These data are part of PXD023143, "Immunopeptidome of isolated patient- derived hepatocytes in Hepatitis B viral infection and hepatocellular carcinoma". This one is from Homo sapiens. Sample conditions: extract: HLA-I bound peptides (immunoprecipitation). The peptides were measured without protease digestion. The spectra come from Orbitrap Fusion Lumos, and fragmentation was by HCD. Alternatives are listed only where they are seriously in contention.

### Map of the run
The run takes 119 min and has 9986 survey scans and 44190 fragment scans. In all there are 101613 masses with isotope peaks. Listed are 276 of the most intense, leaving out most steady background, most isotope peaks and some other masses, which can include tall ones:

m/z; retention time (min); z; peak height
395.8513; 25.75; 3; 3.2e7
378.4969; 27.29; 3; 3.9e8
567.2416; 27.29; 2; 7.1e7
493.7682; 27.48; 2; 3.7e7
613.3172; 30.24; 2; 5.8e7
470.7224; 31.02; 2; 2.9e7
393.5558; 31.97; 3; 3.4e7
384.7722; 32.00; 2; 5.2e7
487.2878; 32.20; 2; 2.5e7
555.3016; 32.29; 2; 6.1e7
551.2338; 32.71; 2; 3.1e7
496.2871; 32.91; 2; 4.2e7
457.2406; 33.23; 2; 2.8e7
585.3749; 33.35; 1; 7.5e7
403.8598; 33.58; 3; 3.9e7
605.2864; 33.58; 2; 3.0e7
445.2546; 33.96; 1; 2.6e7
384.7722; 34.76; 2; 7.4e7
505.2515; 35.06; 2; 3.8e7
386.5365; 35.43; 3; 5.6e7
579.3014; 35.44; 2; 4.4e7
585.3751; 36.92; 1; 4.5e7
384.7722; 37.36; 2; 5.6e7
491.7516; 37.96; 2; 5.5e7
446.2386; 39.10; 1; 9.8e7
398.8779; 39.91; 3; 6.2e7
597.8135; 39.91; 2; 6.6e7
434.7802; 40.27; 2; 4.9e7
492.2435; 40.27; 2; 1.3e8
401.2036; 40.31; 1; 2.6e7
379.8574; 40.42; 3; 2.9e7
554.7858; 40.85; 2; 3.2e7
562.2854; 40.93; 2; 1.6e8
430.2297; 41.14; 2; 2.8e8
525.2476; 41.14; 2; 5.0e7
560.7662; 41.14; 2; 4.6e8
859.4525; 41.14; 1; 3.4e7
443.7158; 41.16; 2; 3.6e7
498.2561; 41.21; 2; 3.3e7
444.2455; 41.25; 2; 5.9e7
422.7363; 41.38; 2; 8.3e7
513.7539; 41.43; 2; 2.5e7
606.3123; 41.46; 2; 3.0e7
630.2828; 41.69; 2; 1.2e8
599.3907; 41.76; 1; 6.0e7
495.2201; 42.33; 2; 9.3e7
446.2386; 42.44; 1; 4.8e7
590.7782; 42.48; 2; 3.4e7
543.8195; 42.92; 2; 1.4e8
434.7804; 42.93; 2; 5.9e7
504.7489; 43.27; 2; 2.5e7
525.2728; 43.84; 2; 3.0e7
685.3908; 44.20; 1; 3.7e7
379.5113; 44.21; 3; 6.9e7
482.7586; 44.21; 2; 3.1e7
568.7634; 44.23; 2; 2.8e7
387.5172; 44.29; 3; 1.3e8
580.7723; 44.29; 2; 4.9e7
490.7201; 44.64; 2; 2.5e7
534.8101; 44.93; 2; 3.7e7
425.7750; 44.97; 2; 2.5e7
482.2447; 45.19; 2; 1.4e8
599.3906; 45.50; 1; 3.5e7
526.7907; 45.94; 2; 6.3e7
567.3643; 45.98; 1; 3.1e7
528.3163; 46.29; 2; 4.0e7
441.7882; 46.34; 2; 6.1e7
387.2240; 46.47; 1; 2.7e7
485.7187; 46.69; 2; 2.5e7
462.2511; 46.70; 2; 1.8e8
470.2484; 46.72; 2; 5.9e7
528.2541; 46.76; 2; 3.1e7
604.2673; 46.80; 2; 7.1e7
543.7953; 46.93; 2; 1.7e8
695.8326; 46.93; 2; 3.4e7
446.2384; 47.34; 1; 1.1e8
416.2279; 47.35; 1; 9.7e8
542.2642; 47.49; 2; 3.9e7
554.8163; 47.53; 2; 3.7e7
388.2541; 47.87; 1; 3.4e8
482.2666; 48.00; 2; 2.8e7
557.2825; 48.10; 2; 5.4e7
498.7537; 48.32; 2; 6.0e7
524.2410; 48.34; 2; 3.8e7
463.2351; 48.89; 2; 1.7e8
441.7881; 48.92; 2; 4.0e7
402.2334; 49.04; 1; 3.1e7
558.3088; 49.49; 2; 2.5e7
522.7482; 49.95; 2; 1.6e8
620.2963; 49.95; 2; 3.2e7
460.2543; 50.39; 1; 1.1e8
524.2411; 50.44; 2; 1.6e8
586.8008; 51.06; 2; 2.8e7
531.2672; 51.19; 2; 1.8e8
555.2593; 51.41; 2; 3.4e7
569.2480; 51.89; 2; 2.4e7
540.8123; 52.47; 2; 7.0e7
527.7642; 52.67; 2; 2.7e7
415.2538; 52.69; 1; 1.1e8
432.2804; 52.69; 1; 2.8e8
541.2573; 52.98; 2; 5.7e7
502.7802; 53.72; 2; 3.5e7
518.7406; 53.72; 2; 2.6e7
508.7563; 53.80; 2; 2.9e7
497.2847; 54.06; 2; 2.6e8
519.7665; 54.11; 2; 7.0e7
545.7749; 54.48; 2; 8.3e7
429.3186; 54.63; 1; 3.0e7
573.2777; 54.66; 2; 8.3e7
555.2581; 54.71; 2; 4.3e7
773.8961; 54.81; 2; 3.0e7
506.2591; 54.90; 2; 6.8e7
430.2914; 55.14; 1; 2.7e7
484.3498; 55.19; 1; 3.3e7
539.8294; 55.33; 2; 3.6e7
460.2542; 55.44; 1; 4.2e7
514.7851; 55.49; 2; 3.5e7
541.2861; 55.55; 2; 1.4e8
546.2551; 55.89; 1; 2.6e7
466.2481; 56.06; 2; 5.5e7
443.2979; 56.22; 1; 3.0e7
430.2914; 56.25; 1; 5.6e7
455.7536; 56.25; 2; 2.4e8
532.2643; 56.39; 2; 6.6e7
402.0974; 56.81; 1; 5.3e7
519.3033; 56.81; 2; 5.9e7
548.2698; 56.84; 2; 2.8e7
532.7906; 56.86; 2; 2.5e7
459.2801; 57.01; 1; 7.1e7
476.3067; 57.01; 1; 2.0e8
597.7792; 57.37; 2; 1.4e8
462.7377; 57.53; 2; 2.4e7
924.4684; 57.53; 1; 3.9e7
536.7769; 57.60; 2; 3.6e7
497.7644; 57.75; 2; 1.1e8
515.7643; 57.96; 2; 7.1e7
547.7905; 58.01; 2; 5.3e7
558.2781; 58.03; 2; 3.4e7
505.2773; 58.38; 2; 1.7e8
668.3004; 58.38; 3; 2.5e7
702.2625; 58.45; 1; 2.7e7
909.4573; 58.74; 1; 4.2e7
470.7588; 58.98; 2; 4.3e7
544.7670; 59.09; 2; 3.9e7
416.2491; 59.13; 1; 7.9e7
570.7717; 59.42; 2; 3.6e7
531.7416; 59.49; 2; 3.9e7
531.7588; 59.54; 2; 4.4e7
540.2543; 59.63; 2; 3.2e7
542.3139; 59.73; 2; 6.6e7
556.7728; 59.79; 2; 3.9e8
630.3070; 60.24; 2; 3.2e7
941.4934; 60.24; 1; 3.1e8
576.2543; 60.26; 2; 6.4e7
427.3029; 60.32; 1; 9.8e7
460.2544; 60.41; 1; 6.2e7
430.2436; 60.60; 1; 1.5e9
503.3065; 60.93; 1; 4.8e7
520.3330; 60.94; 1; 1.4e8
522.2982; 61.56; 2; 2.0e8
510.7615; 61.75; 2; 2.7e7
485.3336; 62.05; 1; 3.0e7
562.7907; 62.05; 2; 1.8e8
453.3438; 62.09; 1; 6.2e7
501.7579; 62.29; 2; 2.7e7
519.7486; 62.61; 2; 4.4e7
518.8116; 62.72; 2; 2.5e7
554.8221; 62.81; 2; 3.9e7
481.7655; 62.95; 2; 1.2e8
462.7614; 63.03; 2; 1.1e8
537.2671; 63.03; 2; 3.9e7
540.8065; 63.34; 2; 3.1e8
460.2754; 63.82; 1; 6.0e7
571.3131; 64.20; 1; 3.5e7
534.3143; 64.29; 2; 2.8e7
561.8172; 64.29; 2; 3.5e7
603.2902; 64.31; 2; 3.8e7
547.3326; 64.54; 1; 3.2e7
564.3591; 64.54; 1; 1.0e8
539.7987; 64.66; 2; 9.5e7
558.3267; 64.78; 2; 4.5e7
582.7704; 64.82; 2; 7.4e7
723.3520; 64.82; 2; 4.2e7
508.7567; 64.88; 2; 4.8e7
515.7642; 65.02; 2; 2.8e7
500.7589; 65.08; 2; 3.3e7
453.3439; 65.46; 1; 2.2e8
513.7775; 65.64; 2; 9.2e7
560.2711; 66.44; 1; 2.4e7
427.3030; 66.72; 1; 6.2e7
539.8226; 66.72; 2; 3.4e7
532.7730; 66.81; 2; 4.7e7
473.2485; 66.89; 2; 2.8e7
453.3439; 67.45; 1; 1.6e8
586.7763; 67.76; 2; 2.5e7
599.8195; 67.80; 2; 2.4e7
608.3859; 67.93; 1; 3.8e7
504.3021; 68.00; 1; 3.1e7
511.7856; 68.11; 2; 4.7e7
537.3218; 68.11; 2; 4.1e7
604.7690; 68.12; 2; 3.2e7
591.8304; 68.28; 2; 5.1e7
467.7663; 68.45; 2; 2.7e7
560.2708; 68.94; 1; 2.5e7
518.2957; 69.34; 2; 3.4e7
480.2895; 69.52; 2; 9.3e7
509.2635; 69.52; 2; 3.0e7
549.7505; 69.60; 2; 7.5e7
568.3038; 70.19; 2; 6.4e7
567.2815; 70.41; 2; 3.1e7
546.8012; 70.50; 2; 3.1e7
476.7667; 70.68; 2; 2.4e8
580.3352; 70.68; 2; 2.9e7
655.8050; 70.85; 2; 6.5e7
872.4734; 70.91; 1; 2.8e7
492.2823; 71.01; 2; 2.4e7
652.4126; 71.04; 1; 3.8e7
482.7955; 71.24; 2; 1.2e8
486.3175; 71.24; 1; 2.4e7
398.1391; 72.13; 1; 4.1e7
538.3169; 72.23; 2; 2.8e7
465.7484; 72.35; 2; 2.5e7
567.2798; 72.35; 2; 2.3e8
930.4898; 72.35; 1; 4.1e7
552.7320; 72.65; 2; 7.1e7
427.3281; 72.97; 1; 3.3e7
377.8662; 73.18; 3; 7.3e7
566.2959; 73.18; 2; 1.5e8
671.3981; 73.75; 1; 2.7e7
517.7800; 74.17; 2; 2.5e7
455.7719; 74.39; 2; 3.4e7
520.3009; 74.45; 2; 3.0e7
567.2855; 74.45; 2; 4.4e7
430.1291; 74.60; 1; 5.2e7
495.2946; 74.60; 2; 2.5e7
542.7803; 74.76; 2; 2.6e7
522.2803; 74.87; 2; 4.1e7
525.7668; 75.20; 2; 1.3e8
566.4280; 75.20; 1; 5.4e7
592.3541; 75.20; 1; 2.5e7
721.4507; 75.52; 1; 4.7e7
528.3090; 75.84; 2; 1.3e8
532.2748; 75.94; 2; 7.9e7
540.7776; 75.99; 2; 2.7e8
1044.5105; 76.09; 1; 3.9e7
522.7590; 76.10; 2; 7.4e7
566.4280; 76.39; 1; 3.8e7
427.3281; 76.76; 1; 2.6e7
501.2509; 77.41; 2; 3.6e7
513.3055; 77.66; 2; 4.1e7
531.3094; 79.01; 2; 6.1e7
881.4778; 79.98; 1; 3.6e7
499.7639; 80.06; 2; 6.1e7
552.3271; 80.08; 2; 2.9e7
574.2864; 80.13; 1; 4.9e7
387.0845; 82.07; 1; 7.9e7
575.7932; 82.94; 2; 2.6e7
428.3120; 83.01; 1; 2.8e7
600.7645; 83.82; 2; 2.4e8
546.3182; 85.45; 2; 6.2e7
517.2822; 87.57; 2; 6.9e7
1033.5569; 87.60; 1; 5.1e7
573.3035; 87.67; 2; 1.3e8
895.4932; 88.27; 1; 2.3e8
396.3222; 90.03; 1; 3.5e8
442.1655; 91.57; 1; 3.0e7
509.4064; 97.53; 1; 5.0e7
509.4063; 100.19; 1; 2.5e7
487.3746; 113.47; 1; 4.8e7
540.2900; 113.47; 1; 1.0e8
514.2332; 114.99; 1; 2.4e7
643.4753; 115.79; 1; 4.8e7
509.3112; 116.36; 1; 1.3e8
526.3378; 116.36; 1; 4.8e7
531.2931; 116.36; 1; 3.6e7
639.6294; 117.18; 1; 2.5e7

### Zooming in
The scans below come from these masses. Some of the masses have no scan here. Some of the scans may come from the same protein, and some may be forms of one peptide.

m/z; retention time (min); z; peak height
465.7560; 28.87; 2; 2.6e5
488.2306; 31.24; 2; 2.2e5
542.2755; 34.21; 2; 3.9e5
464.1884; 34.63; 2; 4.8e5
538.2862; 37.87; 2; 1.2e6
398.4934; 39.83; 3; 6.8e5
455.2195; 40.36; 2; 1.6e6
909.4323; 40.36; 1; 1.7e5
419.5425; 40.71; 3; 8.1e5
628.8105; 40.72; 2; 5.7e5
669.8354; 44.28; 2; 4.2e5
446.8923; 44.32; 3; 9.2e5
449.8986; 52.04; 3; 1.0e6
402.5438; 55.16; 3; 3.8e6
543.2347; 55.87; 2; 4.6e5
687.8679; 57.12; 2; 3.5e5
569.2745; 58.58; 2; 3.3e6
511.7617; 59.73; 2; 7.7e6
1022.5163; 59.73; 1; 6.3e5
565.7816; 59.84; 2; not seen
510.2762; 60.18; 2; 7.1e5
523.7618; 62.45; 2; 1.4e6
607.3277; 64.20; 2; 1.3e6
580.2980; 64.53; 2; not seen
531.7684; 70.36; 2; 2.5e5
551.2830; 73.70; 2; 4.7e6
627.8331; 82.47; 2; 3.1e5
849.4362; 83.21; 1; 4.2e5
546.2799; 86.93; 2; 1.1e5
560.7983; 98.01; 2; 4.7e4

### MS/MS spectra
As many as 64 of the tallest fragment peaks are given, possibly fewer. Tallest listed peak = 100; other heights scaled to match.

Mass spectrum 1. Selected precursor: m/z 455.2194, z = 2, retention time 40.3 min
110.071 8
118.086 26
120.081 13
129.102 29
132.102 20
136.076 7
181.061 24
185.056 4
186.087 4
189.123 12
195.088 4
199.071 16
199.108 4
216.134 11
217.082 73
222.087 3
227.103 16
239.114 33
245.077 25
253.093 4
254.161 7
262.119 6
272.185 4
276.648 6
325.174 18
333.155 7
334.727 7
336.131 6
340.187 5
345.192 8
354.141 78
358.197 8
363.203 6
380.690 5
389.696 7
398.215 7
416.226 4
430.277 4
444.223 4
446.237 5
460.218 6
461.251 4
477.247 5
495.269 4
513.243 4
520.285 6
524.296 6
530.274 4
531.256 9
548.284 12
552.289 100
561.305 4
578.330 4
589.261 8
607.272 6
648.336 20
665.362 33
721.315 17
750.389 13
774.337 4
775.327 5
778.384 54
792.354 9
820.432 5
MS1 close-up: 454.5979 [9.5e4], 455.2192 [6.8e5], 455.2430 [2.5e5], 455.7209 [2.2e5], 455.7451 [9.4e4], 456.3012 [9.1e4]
Fragment assignments: 118.086 is y1 +V; 189.123 is y2 +A; 578.330 is y5 +KFN; 665.362 is y6 +S; 245.077 is b2 +DE; 607.272 is b5 +SKF; 721.315 is b6 +N; 792.354 is b7 +A; 561.305 is y5-NH3; 648.336 is y6-NH3; 589.261 is b5-H2O; 774.337 is b7-H2O; 775.327 is b7-NH3; 217.082 is a2; 333.155 is int. FNA; 345.192 is int. SKF-H2O; 363.203 is int. SKF; 461.251 is int. KFNA; 477.247 is int. SKFN; 120.081 is imm(F)
Putative peptide: DESKFNAV
Probability: 0.99
Other candidates: n/a

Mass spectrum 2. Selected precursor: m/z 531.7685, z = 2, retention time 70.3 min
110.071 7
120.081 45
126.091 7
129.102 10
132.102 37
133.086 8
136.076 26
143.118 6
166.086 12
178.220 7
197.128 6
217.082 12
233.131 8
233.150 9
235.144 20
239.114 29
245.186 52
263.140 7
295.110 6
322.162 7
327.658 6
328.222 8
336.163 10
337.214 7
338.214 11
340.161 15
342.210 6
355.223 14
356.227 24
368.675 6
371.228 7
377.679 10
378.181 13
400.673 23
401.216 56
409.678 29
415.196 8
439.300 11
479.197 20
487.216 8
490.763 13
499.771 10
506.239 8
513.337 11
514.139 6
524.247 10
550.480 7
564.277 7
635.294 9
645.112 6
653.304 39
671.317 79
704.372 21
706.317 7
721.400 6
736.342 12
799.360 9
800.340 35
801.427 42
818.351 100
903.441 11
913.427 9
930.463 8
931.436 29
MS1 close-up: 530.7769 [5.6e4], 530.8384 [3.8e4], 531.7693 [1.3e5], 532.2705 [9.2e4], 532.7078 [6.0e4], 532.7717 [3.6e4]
Fragment assignments: 132.102 is y1 +I; 245.186 is y2 +L; 239.114 is b2 +TH; 340.161 is b3 +T; 524.247 is b5 +PS; 671.317 is b6 +F; 336.163 is b6++; 818.351 is b7 +M(ox); 409.678 is b7++; 931.436 is b8 +L; 328.222 is y3-CH4SO; 506.239 is b5-H2O; 653.304 is b6-H2O; 800.340 is b7-H2O; 400.673 is b7-H2O++; 913.427 is b8-H2O; 903.441 is a8; 499.771 is precursor-CH4SO++; 295.110 is int. FM(ox); 479.197 is int. PSFM(ox); 110.071 is imm(H); 120.081 is imm(F)
Putative peptide: THTPSFM(ox)LI
Probability: 0.99
Other candidates: n/a

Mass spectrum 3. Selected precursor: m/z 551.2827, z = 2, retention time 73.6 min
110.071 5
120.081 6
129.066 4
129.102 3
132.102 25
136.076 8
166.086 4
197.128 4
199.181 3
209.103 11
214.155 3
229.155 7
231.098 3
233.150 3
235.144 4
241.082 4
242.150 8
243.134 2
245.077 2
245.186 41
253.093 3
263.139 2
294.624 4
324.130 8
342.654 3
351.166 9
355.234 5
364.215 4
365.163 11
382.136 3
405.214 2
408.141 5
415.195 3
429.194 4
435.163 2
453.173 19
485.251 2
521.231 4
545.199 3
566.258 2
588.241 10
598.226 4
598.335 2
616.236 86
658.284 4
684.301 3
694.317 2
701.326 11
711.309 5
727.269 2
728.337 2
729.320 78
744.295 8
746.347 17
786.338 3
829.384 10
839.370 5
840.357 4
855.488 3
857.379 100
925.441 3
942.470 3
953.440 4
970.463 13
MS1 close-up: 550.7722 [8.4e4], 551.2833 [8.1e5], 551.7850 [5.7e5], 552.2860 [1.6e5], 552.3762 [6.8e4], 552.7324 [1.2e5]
Fragment assignments: 132.102 is y1 +L; 245.186 is y2 +L; 209.103 is b2 +AH; 324.130 is b3 +D; 453.173 is b4 +E; 616.236 is b5 +Y; 729.320 is b6 +L; 365.163 is b6++; 857.379 is b7 +Q; 429.194 is b7++; 970.463 is b8 +L; 355.234 is y3-H2O; 435.163 is b4-H2O; 598.226 is b5-H2O; 711.309 is b6-H2O; 839.370 is b7-H2O; 840.357 is b7-NH3; 953.440 is b8-NH3; 588.241 is a5; 701.326 is a6; 829.384 is a7; 942.470 is a8; 214.155 is int. LQ-CO; 242.150 is int. LQ; 245.077 is int. DE; 253.093 is int. HD; 382.136 is int. HDE; 405.214 is int. YLQ; 408.141 is int. DEY; 545.199 is int. HDEY; 110.071 is imm(H); 136.076 is imm(Y)
Putative peptide: AHDEYLQLL
Probability: 0.99
Other candidates: n/a

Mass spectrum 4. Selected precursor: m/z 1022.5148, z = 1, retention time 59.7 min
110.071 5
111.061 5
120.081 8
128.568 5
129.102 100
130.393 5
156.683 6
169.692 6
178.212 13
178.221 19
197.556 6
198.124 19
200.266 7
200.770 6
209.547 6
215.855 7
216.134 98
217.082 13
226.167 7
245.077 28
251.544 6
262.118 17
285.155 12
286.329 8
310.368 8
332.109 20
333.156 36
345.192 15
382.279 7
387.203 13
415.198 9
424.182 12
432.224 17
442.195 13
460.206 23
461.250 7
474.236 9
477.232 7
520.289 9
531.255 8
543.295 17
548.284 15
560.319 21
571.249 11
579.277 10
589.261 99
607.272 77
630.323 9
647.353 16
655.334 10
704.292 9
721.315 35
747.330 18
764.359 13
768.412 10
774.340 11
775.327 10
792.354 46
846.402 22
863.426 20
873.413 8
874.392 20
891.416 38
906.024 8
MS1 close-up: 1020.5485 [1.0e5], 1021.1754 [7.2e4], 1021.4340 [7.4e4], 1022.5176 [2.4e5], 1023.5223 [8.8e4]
Against scan 1, this peptide measures about 113.08 Da heavier. Recurring here: that scan's b2, b5, b6 and b7.
Fragment assignments: 245.077 is b2 +DE; 332.109 is b3 +S; 460.206 is b4 +K; 607.272 is b5 +F; 721.315 is b6 +N; 792.354 is b7 +A; 891.416 is b8 +V; 442.195 is b4-H2O; 589.261 is b5-H2O; 704.292 is b6-NH3; 774.340 is b7-H2O; 775.327 is b7-NH3; 873.413 is b8-H2O; 874.392 is b8-NH3; 217.082 is a2; 579.277 is a5; 764.359 is a7; 863.426 is a8; 285.155 is int. NAV; 333.156 is int. FNA; 432.224 is int. FNAV; 461.250 is int. KFNA; 120.081 is imm(F)
Putative peptide: DESKFNAVL
Probability: 0.99
Other candidates: n/a

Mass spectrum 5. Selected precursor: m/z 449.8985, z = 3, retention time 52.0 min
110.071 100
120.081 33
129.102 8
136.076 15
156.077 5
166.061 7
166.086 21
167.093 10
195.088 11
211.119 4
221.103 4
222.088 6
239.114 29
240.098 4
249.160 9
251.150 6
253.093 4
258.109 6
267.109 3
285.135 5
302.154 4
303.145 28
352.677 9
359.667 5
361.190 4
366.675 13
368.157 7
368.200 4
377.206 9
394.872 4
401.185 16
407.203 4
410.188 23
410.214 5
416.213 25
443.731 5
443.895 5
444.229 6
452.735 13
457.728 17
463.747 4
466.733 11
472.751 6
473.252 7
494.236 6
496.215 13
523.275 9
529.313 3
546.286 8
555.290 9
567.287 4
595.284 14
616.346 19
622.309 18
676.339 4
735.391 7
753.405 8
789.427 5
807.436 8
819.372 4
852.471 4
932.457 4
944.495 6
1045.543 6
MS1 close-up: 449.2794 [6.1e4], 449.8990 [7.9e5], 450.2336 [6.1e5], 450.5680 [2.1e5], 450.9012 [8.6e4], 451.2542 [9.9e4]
Fragment assignments: 166.086 is y1 +F; 303.145 is y2 +H; 529.313 is y4 +IL; 616.346 is y5 +S; 753.405 is y6 +H; 377.206 is y6++; 852.471 is y7 +V; 555.290 is y9++ +EQ; 416.213 is y10+++ +H; 239.114 is b2 +TH; 368.157 is b3 +E; 496.215 is b4 +Q; 595.284 is b5 +V; 366.675 is b6++ +H; 819.372 is b7 +S; 410.188 is b7++; 932.457 is b8 +I; 466.733 is b8++; 1045.543 is b9 +L; 523.275 is b9++; 285.135 is y2-H2O; 735.391 is y6-H2O; 368.200 is y6-H2O++; 546.286 is y9-H2O++; 221.103 is b2-H2O; 240.098 is b4-NH3++; 401.185 is b7-H2O++; 457.728 is b8-H2O++; 211.119 is a2; 567.287 is a5; 443.895 is precursor-H2O+++; 251.150 is int. LH; 258.109 is int. EQ; 267.109 is int. HE; 494.236 is int. HEQV; 110.071 is imm(H); 120.081 is imm(F); 444.229 is precursor-H2O+++ isotope
Putative peptide: THEQVHSILHF
Probability: 0.99
Other candidates: n/a

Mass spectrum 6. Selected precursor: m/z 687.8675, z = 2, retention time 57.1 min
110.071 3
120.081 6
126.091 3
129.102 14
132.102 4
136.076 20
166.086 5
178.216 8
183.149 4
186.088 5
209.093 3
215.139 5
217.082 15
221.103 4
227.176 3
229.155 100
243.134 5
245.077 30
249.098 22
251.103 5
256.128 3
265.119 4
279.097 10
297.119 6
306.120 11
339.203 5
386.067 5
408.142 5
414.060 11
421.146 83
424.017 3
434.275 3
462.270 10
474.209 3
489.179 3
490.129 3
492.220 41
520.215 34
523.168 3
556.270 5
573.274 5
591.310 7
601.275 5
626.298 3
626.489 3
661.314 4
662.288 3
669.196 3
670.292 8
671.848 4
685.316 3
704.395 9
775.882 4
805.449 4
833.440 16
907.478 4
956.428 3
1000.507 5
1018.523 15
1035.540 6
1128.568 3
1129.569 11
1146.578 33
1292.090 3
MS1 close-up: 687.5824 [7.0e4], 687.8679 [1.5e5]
Fragment assignments: 132.102 is y1 +I; 229.155 is y2 +P; 462.270 is b4; 591.310 is b5 +E; 704.395 is b6 +L; 833.440 is b7 +E; 1018.523 is b9 +GQ; 1146.578 is b10 +Q; 339.203 is y3-H2O; 1000.507 is b9-H2O; 1128.568 is b10-H2O; 434.275 is a4; 805.449 is a7; 136.076 is imm(Y)
Putative peptide: KYAVELEGQQPI
Probability: 0.99
Other candidates: n/a

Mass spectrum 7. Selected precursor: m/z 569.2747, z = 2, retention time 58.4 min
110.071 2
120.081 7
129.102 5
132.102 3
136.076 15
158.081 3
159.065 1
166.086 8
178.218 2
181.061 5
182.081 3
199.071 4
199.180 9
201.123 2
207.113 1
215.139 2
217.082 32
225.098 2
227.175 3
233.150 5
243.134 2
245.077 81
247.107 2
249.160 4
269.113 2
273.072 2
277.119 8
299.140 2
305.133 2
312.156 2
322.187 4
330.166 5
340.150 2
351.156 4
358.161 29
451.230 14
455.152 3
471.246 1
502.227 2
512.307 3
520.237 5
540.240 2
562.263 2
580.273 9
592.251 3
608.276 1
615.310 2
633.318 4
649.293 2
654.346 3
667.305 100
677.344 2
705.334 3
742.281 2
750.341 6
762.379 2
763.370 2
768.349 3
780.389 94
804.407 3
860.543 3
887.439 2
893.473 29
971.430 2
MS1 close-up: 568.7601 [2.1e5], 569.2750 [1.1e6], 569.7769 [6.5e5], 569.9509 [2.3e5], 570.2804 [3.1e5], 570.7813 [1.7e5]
Fragment assignments: 166.086 is y1 +F; 322.187 is y2 +R; 451.230 is y3 +E; 580.273 is y4 +E; 667.305 is y5 +S; 780.389 is y6 +I; 893.473 is y7 +I; 245.077 is b2 +DE; 358.161 is b3 +I; 471.246 is b4 +I; 562.263 is y4-H2O; 649.293 is y5-H2O; 762.379 is y6-H2O; 340.150 is b3-H2O; 217.082 is a2; 330.166 is a3; 199.180 is int. II-CO; 201.123 is int. IS; 215.139 is int. EI-CO; 227.175 is int. II; 243.134 is int. EI; 502.227 is int. SEER; 120.081 is imm(F)
Putative peptide: DEIISEERF
Probability: 0.99
Other candidates: n/a

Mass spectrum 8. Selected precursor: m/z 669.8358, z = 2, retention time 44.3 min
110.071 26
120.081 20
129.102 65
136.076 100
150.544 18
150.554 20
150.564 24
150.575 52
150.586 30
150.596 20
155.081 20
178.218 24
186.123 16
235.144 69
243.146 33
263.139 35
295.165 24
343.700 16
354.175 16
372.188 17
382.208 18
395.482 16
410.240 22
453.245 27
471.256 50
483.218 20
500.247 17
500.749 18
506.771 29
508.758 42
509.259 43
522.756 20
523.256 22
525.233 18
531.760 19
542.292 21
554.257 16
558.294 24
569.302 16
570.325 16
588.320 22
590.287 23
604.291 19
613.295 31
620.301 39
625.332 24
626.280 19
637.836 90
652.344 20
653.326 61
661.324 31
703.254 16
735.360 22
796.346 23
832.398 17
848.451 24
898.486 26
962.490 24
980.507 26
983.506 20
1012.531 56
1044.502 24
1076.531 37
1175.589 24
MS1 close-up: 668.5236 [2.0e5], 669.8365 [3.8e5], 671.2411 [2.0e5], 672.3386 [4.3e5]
Fragment assignments: 295.165 is y2 +YL; 588.320 is y4 +RH; 735.360 is y5 +M(ox); 848.451 is y6 +I; 962.490 is y7 +N; 1076.531 is y8 +N; 620.301 is y9++ +Y; 263.139 is b2 +VY; 1044.502 is b8; 522.756 is b8++; 604.291 is b9++ +Y; 898.486 is y7-CH4SO; 1012.531 is y8-CH4SO; 1175.589 is y9-CH4SO; 980.507 is b8-CH4SO; 235.144 is a2; 637.836 is precursor-CH4SO++; 661.324 is precursor-NH3++; 110.071 is imm(H); 136.076 is imm(Y); 523.256 is b8++ isotope
Putative peptide: VYNNIM(ox)RHYL
Probability: 0.99
Other candidates: n/a

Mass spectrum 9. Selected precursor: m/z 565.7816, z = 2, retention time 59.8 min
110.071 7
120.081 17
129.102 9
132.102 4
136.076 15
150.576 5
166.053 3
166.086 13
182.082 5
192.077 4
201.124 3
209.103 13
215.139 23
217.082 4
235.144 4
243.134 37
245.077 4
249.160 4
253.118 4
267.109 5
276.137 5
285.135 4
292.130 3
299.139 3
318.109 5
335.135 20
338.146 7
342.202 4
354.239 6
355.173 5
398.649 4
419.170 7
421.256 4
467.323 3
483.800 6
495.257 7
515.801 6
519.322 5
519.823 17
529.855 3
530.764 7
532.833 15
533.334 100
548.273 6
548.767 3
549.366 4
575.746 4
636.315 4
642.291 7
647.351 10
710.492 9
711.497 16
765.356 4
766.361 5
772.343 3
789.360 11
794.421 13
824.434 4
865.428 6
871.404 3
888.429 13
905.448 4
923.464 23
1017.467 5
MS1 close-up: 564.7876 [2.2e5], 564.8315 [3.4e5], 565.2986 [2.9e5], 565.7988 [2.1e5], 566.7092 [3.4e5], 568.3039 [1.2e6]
Fragment assignments: 166.086 is y1 +F; 253.118 is y2 +S; 495.257 is y4 +KN; 642.291 is y5 +M(ox); 789.360 is y6 +F; 888.429 is y7 +V; 1017.467 is y8 +E; 243.134 is b2 +IE; 342.202 is b3 +V; 824.434 is y7-CH4SO; 871.404 is y7-NH3; 215.139 is a2; 120.081 is imm(F)
Putative peptide: IEVFM(ox)KNSF
Probability: 0.99
Other candidates: n/a

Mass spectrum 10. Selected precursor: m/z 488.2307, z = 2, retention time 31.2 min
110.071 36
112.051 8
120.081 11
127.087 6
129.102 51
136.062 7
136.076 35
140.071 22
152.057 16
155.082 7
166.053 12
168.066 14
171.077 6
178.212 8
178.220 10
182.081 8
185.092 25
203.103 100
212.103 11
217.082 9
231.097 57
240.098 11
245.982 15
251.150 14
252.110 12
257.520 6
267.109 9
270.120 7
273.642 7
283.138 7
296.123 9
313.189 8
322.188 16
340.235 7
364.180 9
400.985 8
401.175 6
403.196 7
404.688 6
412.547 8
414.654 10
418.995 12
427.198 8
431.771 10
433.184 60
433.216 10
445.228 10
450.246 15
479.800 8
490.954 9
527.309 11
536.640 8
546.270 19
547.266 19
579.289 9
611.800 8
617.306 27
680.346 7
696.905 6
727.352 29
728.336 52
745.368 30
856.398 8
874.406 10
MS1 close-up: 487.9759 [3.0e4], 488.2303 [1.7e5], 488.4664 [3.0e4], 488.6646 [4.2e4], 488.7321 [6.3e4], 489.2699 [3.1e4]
Fragment assignments: 182.081 is y1 +Y; 296.123 is y2 +N; 433.184 is y3 +H; 546.270 is y4 +I; 273.642 is y4++; 617.306 is y5 +A; 745.368 is y6 +Q; 874.406 is y7 +E; 231.097 is b2 +TE; 680.346 is b6; 728.336 is y6-NH3; 856.398 is y7-H2O; 203.103 is a2; 251.150 is int. IH; 252.110 is int. HN; 313.189 is int. QAI; 322.188 is int. AIH; 450.246 is int. QAIH; 110.071 is imm(H); 136.076 is imm(Y)
Putative peptide: TEQAIHNY
Probability: 0.99
Other candidates: n/a

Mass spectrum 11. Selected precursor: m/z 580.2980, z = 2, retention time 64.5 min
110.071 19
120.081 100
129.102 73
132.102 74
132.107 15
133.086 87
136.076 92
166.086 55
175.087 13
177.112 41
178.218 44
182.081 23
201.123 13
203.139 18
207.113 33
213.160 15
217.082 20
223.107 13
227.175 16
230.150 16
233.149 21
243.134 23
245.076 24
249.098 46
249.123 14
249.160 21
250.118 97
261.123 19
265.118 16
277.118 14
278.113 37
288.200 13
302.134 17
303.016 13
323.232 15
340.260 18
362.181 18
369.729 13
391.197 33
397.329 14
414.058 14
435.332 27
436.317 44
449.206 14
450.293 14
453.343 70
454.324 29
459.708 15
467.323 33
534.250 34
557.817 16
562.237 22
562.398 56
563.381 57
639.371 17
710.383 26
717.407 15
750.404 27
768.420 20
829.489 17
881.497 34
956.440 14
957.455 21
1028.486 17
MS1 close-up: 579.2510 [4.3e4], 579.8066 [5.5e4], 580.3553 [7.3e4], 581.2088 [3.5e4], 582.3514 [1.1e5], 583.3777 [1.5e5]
Fragment assignments: none made
Putative peptide: no confident match

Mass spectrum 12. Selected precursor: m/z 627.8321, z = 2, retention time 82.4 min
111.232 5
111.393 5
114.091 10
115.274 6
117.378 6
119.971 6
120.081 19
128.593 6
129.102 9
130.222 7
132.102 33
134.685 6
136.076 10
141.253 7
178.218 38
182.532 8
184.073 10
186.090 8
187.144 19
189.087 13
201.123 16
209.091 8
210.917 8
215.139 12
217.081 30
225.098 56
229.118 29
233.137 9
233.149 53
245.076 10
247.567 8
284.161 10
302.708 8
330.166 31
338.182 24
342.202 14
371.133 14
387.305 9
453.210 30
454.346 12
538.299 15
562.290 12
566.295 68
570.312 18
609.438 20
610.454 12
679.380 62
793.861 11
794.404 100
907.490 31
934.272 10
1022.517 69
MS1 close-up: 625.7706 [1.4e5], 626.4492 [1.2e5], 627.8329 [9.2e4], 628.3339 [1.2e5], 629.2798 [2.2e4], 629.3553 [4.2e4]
Fragment assignments: 132.102 is y1 +I; 233.149 is y2 +T; 225.098 is b2 +SH; 338.182 is b3 +I; 453.210 is b4 +D; 566.295 is b5 +L; 679.380 is b6 +I; 794.404 is b7 +D; 907.490 is b8 +L; 1022.517 is b9 +D; 562.290 is b10++ +T; 114.091 is y1-H2O; 215.139 is y2-H2O; 330.166 is y3-H2O; 538.299 is a5; 189.087 is int. DT-CO; 201.123 is int. ID-CO; 217.081 is int. DT; 229.118 is int. ID; 342.202 is int. IDL
Putative peptide: SHIDLIDLDTI
Probability: 0.99
Other candidates: n/a

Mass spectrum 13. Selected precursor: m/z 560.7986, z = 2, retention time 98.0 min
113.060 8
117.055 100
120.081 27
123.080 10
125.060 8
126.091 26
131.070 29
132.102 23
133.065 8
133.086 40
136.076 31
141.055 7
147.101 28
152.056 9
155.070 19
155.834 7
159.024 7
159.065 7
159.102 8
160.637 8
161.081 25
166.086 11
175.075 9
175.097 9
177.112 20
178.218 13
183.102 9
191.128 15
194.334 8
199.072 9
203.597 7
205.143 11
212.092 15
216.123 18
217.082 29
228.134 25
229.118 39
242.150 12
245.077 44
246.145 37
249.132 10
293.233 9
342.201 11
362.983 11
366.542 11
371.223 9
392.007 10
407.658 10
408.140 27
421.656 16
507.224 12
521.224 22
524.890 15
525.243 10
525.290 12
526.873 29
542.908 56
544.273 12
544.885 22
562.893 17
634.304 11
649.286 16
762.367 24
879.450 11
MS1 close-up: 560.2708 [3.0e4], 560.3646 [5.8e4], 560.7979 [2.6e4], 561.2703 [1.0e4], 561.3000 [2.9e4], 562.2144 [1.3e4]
Fragment assignments: 132.102 is y1 +L; 246.145 is y2 +N; 245.077 is b2 +DE; 408.140 is b3 +Y; 521.224 is b4 +L; 649.286 is b5 +Q; 762.367 is b6 +L; 228.134 is y2-H2O; 229.118 is y2-NH3; 342.201 is y3-NH3; 217.082 is a2; 136.076 is imm(Y)
Putative peptide: DEYLQLLNL
Probability: 0.99
Other candidates: n/a

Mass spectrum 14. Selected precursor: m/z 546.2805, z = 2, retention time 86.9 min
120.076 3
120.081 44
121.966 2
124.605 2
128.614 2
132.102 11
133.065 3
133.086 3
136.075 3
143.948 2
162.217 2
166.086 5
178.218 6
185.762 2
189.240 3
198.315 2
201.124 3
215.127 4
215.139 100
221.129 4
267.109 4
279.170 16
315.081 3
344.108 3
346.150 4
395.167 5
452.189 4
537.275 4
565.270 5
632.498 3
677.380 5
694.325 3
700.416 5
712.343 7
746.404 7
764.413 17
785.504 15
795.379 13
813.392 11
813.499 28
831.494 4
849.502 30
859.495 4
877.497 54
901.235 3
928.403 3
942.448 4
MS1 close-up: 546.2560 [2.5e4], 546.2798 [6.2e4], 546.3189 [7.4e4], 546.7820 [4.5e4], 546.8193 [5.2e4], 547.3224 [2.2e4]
Fragment assignments: 132.102 is y1 +L; 279.170 is y2 +F; 267.109 is b2 +EH; 395.167 is b3 +Q; 452.189 is b4 +G; 565.270 is b5 +I; 712.343 is b6 +F; 813.392 is b7 +T; 694.325 is b6-H2O; 795.379 is b7-H2O; 942.448 is b8-H2O; 537.275 is precursor-H2O++; 120.081 is imm(F)
Putative peptide: EHQGIFTFL
Probability: 0.99
Other candidates: n/a

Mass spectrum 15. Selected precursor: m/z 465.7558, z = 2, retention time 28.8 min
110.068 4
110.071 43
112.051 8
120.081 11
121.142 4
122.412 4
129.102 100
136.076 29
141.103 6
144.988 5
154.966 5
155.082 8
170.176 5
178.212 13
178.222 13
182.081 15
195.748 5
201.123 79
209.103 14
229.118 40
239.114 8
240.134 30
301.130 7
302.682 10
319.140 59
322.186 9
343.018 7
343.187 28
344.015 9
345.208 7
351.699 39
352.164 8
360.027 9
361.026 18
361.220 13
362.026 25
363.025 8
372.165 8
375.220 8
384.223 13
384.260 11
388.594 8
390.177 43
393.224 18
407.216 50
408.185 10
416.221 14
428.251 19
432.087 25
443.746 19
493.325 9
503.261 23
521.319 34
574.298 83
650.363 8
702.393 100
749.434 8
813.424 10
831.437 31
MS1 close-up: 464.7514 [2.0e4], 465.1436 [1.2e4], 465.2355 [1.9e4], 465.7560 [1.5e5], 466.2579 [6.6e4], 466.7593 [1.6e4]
Fragment assignments: 182.081 is y1 +Y; 319.140 is y2 +H; 390.177 is y3 +A; 503.261 is y4 +I; 574.298 is y5 +A; 702.393 is y6 +K; 351.699 is y6++; 831.437 is y7 +E; 416.221 is y7++; 229.118 is b2 +VE; 428.251 is b4 +KA; 749.434 is b7 +IAH; 375.220 is b7++; 301.130 is y2-H2O; 372.165 is y3-H2O; 343.187 is y6-NH3++; 813.424 is y7-H2O; 407.216 is y7-H2O++; 201.123 is a2; 209.103 is int. AH; 322.186 is int. IAH; 384.260 is int. KAIA; 393.224 is int. AIAH; 110.071 is imm(H); 136.076 is imm(Y)
Putative peptide: VEKAIAHY
Probability: 0.99
Other candidates: n/a

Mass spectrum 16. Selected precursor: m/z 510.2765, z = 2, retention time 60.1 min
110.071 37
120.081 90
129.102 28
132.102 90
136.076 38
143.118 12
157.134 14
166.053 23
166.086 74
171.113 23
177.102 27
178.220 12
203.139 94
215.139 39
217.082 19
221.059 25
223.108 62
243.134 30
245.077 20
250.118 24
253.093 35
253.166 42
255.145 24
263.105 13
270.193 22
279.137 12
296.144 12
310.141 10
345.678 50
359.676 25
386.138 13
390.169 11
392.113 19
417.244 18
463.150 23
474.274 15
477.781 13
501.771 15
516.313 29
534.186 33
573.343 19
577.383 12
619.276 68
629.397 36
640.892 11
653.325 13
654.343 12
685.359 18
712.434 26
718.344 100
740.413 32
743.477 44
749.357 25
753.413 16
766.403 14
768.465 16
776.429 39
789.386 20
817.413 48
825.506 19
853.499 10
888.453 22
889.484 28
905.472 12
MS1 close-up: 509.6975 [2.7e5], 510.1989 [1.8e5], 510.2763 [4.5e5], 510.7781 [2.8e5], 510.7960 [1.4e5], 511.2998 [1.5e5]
Fragment assignments: 132.102 is y1 +L; 203.139 is y2 +A; 245.077 is b2 +DE; 619.276 is b5 +KM(ox)V; 310.141 is b5++; 718.344 is b6 +V; 359.676 is b6++; 817.413 is b7 +V; 888.453 is b8 +A; 654.343 is b6-CH4SO; 753.413 is b7-CH4SO; 217.082 is a2; 474.274 is int. KM(ox)VV
Putative peptide: DEKM(ox)VVVAL
Probability: 0.99
Other candidates: n/a
Probable second peptide in the scan: LEM(ox)LVERL, 2+, precursor 509.78. Ions: 243.134 is b2; 390.169 is b3; 417.244 is y3; 516.313 is y4; 629.397 is y5; 776.429 is y6; 905.472 is y7

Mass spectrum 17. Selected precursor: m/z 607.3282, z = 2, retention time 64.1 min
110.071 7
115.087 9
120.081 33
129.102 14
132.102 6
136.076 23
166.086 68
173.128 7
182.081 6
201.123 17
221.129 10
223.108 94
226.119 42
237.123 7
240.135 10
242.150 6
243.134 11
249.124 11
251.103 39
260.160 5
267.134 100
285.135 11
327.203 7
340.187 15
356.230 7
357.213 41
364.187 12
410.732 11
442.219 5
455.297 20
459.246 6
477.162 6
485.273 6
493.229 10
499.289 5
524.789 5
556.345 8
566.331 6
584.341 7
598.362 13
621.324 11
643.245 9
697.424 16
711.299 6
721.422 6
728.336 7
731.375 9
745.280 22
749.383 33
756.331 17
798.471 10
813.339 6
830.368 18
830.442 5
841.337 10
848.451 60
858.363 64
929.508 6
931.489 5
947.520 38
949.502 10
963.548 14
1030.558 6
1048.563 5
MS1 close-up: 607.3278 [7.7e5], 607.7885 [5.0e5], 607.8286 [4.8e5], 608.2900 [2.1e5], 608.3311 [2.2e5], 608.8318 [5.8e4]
Fragment assignments: 166.086 is y1 +F; 267.134 is y2 +T; 721.422 is y6; 963.548 is y8 +LE; 251.103 is b2 +SY; 364.187 is b3 +L; 493.229 is b4 +E; 621.324 is b5 +K; 749.383 is b6 +Q; 848.451 is b7 +V; 947.520 is b8 +V; 1048.563 is b9 +T; 524.789 is b9++; 249.124 is y2-H2O; 731.375 is b6-H2O; 830.442 is b7-H2O; 929.508 is b8-H2O; 1030.558 is b9-H2O; 223.108 is a2; 173.128 is int. VT-CO; 201.123 is int. VT; 243.134 is int. LE; 327.203 is int. QVV; 356.230 is int. KQV; 455.297 is int. KQVV; 485.273 is int. EKQV; 499.289 is int. LEKQ; 120.081 is imm(F); 136.076 is imm(Y)
Putative peptide: SYLEKQVVTF
Probability: 0.99
Other candidates: n/a

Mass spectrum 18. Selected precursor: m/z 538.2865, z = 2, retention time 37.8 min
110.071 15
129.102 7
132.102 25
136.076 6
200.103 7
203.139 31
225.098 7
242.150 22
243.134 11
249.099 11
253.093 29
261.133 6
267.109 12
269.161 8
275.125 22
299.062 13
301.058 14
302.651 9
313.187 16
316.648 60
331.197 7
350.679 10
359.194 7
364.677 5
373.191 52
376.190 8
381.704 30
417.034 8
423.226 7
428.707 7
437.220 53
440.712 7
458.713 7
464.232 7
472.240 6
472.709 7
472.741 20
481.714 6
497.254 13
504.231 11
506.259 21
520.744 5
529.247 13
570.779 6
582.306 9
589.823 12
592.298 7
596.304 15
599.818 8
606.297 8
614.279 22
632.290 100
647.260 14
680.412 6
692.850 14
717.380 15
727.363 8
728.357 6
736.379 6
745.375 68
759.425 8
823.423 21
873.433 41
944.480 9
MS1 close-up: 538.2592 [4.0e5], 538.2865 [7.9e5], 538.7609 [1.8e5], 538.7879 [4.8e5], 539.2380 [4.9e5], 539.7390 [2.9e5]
Fragment assignments: 132.102 is y1 +L; 203.139 is y2 +A; 331.197 is y3 +Q; 275.125 is b2 +HH; 504.231 is b5 +GTA; 632.290 is b6 +Q; 316.648 is b6++; 745.375 is b7 +L; 373.191 is b7++; 873.433 is b8 +Q; 437.220 is b8++; 472.741 is b9++ +A; 313.187 is y3-H2O; 614.279 is b6-H2O; 727.363 is b7-H2O; 364.677 is b7-NH3++; 428.707 is b8-NH3++; 717.380 is a7; 200.103 is int. AQ; 242.150 is int. QL; 110.071 is imm(H)
Putative peptide: HHGTAQLQAL
Probability: 0.99
Other candidates: n/a

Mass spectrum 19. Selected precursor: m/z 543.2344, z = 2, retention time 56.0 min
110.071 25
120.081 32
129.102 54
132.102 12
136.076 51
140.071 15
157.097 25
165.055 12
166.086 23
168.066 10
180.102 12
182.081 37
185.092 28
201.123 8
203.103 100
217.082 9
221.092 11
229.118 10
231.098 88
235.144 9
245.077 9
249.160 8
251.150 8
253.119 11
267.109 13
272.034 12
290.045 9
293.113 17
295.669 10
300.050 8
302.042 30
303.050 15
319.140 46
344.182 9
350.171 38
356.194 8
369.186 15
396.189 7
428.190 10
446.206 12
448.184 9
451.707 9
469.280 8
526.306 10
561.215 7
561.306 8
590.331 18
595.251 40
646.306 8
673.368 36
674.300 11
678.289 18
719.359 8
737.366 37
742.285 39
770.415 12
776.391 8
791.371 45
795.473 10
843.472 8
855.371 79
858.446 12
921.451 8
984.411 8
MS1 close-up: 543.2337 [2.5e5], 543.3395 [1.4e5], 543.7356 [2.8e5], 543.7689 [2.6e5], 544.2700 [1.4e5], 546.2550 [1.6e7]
Fragment assignments: 182.081 is y1 +Y; 319.140 is y2 +H; 448.184 is y3 +E; 595.251 is y4 +F; 742.285 is y5 +M(ox); 855.371 is y6 +L; 428.190 is y6++; 984.411 is y7 +E; 231.098 is b2 +TE; 344.182 is b3 +L; 678.289 is y5-CH4SO; 791.371 is y6-CH4SO; 396.189 is y6-CH4SO++; 203.103 is a2; 267.109 is int. EH; 561.215 is int. M(ox)FEH; 110.071 is imm(H); 120.081 is imm(F); 136.076 is imm(Y)
Putative peptide: TELM(ox)FEHY
Probability: 0.99
Other candidates: n/a
Probable second peptide in the scan: KYGIQM(ox)PSF, 2+, precursor 543.77. Ions: 166.086 is y1; 253.119 is y2; 350.171 is y3; 590.331 is b5; 737.366 is b6; 921.451 is b8

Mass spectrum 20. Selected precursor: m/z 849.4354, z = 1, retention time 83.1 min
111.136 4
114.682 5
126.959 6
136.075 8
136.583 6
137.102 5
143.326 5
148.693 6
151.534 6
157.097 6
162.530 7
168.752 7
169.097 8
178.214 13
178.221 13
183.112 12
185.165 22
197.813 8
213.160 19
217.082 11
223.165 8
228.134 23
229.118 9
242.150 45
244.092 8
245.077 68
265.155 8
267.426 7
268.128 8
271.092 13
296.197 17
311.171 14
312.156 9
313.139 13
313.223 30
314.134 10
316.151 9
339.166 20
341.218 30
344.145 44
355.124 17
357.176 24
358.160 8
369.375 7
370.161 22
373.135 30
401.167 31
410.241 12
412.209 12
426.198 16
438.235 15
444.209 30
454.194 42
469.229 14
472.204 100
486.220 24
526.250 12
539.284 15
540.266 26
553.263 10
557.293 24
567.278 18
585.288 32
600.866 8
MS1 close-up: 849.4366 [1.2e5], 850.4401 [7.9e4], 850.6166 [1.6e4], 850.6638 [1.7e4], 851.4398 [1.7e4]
Fragment assignments: 265.155 is y2 +VF; 245.077 is b2 +DE; 344.145 is b3 +V; 401.167 is b4 +G; 472.204 is b5 +A; 585.288 is b6 +L; 454.194 is b5-H2O; 567.278 is b6-H2O; 217.082 is a2; 316.151 is a3; 444.209 is a5; 557.293 is a6; 228.134 is int. VGA; 242.150 is int. GAL; 341.218 is int. VGAL; 357.176 is int. EVGA
Putative peptide: DEVGALVF
Probability: 0.75
Other candidates: INEDLVF 0.25
The evidence is split between these peptides.

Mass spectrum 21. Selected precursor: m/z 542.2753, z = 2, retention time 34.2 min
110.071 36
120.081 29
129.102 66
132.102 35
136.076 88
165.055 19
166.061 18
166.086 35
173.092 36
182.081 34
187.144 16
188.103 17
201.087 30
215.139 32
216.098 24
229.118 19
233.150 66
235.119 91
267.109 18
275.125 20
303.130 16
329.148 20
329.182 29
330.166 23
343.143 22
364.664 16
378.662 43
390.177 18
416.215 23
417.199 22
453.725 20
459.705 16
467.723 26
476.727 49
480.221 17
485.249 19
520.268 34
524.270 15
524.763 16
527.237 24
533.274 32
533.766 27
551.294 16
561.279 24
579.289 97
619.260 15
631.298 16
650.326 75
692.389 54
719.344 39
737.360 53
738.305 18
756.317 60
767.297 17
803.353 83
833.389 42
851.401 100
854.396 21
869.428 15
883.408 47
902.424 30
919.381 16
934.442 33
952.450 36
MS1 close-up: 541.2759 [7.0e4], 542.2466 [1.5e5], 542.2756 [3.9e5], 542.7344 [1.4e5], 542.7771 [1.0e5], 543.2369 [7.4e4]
Fragment assignments: 132.102 is y1 +I; 233.150 is y2 +T; 235.119 is b2 +PH; 480.221 is b5 +STG; 579.289 is b6 +V; 650.326 is b7 +A; 737.360 is b8 +S; 851.401 is b9 +N; 952.450 is b10 +T; 476.727 is b10++; 215.139 is y2-H2O; 329.182 is y3-H2O; 330.166 is y3-NH3; 416.215 is y4-H2O; 417.199 is y4-NH3; 561.279 is b6-H2O; 719.344 is b8-H2O; 833.389 is b9-H2O; 934.442 is b10-H2O; 467.723 is b10-H2O++; 551.294 is a6; 533.274 is precursor-H2O++; 533.766 is precursor-NH3++; 188.103 is int. NT-CO; 216.098 is int. NT; 303.130 is int. SNT; 110.071 is imm(H)
Putative peptide: PHSTGVASNTI
Probability: 0.99
Other candidates: n/a

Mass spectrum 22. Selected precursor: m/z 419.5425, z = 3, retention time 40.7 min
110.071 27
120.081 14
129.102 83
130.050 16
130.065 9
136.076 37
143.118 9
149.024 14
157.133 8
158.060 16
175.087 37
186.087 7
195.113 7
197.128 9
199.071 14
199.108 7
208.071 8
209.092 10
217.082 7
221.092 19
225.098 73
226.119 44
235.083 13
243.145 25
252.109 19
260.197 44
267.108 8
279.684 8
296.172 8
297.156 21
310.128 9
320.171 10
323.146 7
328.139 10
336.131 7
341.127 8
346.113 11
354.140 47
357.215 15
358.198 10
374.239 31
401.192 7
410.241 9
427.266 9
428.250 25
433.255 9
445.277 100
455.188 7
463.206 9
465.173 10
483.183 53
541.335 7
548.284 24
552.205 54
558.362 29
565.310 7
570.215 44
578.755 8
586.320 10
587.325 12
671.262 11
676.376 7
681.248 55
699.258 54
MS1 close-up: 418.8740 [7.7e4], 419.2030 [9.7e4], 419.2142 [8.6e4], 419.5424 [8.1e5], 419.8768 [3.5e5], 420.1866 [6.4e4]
Fragment assignments: 260.197 is y2 +KL; 374.239 is y3 +N; 445.277 is y4 +A; 558.362 is y5 +L; 279.684 is y5++; 225.098 is b2 +SH; 354.140 is b3 +E; 483.183 is b4 +E; 570.215 is b5 +S; 699.258 is b6 +E; 357.215 is y3-NH3; 427.266 is y4-H2O; 428.250 is y4-NH3; 541.335 is y5-NH3; 336.131 is b3-H2O; 465.173 is b4-H2O; 552.205 is b5-H2O; 681.248 is b6-H2O; 341.127 is b6-H2O++; 455.188 is a4; 671.262 is a6; 186.087 is int. AN; 199.071 is int. ES-H2O; 217.082 is int. ES; 243.145 is int. NK; 267.108 is int. HE; 110.071 is imm(H)
Putative peptide: SHEESELANKL
Probability: 0.99
Other candidates: n/a

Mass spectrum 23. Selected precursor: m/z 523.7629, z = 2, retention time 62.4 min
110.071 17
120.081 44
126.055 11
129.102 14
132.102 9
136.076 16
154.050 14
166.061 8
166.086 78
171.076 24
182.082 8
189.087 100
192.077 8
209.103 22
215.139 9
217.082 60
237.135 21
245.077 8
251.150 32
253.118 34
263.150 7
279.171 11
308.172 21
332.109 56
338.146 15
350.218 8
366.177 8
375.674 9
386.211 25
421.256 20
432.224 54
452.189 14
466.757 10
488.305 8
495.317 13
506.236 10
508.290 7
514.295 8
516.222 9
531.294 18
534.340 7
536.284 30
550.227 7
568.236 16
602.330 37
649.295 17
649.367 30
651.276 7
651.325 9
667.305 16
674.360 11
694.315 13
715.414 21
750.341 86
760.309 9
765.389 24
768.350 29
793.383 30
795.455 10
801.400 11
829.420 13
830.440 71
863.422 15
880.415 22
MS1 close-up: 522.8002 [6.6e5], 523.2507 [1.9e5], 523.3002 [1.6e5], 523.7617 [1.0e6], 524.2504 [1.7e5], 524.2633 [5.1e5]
Fragment assignments: 182.082 is y1 +Y; 432.224 is y3 +HL; 531.294 is y4 +V; 602.330 is y5 +A; 715.414 is y6 +L; 830.440 is y7 +D; 217.082 is b2 +SE; 332.109 is b3 +D; 189.087 is a2; 308.172 is int. AVH; 350.218 is int. VHL; 421.256 is int. LAVH; 110.071 is imm(H); 136.076 is imm(Y)
Putative peptide: SEDLAVHLY
Probability: 0.99
Other candidates: n/a
Probable second peptide in the scan: VHEDSVTIF, 2+, precursor 523.76. Ions: 166.086 is y1; 237.135 is b2; 279.171 is y2; 366.177 is b3; 568.236 is b5; 667.305 is b6; 768.350 is b7

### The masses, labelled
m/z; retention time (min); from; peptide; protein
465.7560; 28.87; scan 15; VEKAIAHY; GBP2
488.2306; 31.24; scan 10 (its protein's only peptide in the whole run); TEQAIHNY; VPS18 (rests on one peptide)
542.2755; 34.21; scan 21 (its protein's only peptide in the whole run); PHSTGVASNTI; VTA1 (rests on one peptide)
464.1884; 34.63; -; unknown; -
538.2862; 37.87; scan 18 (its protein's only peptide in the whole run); HHGTAQLQAL; INTS3 (rests on one peptide)
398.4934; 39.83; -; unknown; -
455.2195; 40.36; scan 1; DESKFNAV; ANXA11
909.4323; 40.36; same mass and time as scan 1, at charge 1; DESKFNAV; ANXA11
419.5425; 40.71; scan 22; SHEESELANKL; CEBPZ
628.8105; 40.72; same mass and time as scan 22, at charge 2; SHEESELANKL; CEBPZ
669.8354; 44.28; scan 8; VYNNIM(ox)RHYL; IFIH1
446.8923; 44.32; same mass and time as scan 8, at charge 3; VYNNIM(ox)RHYL; IFIH1
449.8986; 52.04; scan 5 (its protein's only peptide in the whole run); THEQVHSILHF; SERPIND1 (rests on one peptide)
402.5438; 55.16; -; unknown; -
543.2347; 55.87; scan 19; TELM(ox)FEHY; ACTL6A
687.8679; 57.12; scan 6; KYAVELEGQQPI; ALDH4A1
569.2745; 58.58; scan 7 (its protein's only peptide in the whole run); DEIISEERF; ADCY6 (rests on one peptide)
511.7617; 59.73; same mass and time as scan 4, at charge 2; DESKFNAVL; ANXA11
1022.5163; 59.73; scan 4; DESKFNAVL; ANXA11
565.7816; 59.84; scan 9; IEVFM(ox)KNSF; GBP2 (or a close relative)
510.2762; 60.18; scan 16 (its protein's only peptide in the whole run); DEKM(ox)VVVAL; ZBTB48 (rests on one peptide)
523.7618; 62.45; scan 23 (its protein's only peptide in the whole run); SEDLAVHLY; RALGPS2 (rests on one peptide)
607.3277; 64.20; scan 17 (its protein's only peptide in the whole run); SYLEKQVVTF; TTC27 (rests on one peptide)
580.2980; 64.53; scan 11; unknown; -
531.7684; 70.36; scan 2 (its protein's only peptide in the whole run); THTPSFM(ox)LI; SLCO2B1 (rests on one peptide)
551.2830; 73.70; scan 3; AHDEYLQLL; IFIH1
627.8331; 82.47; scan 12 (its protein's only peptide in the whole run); SHIDLIDLDTI; UBA2 (rests on one peptide)
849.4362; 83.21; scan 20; DEVGALVF (uncertain); ACTL6A (or a close relative), if the peptide is right
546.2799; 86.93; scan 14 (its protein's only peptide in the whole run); EHQGIFTFL; ZC3H7B (rests on one peptide)
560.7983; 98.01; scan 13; DEYLQLLNL; IFIH1

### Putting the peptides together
- Scans 1 and 4: 2 peptides of Annexin A11 (ANXA11, P50995). These scans cover residues 375-383 of its 505 residues.
- Scans 3, 8 and 13: 3 peptides of Interferon-induced helicase C domain-containing protein 1 (IFIH1, Q9BYX4). These scans cover residues 110-120 and 453-462 of its 1025 residues.
- Scans 9 and 15: 2 peptides of Guanylate-binding protein 2 (GBP2, P32456). These scans cover residues 326-333 and 363-371 of its 591 residues. 1 of the peptides could also come from a close relative.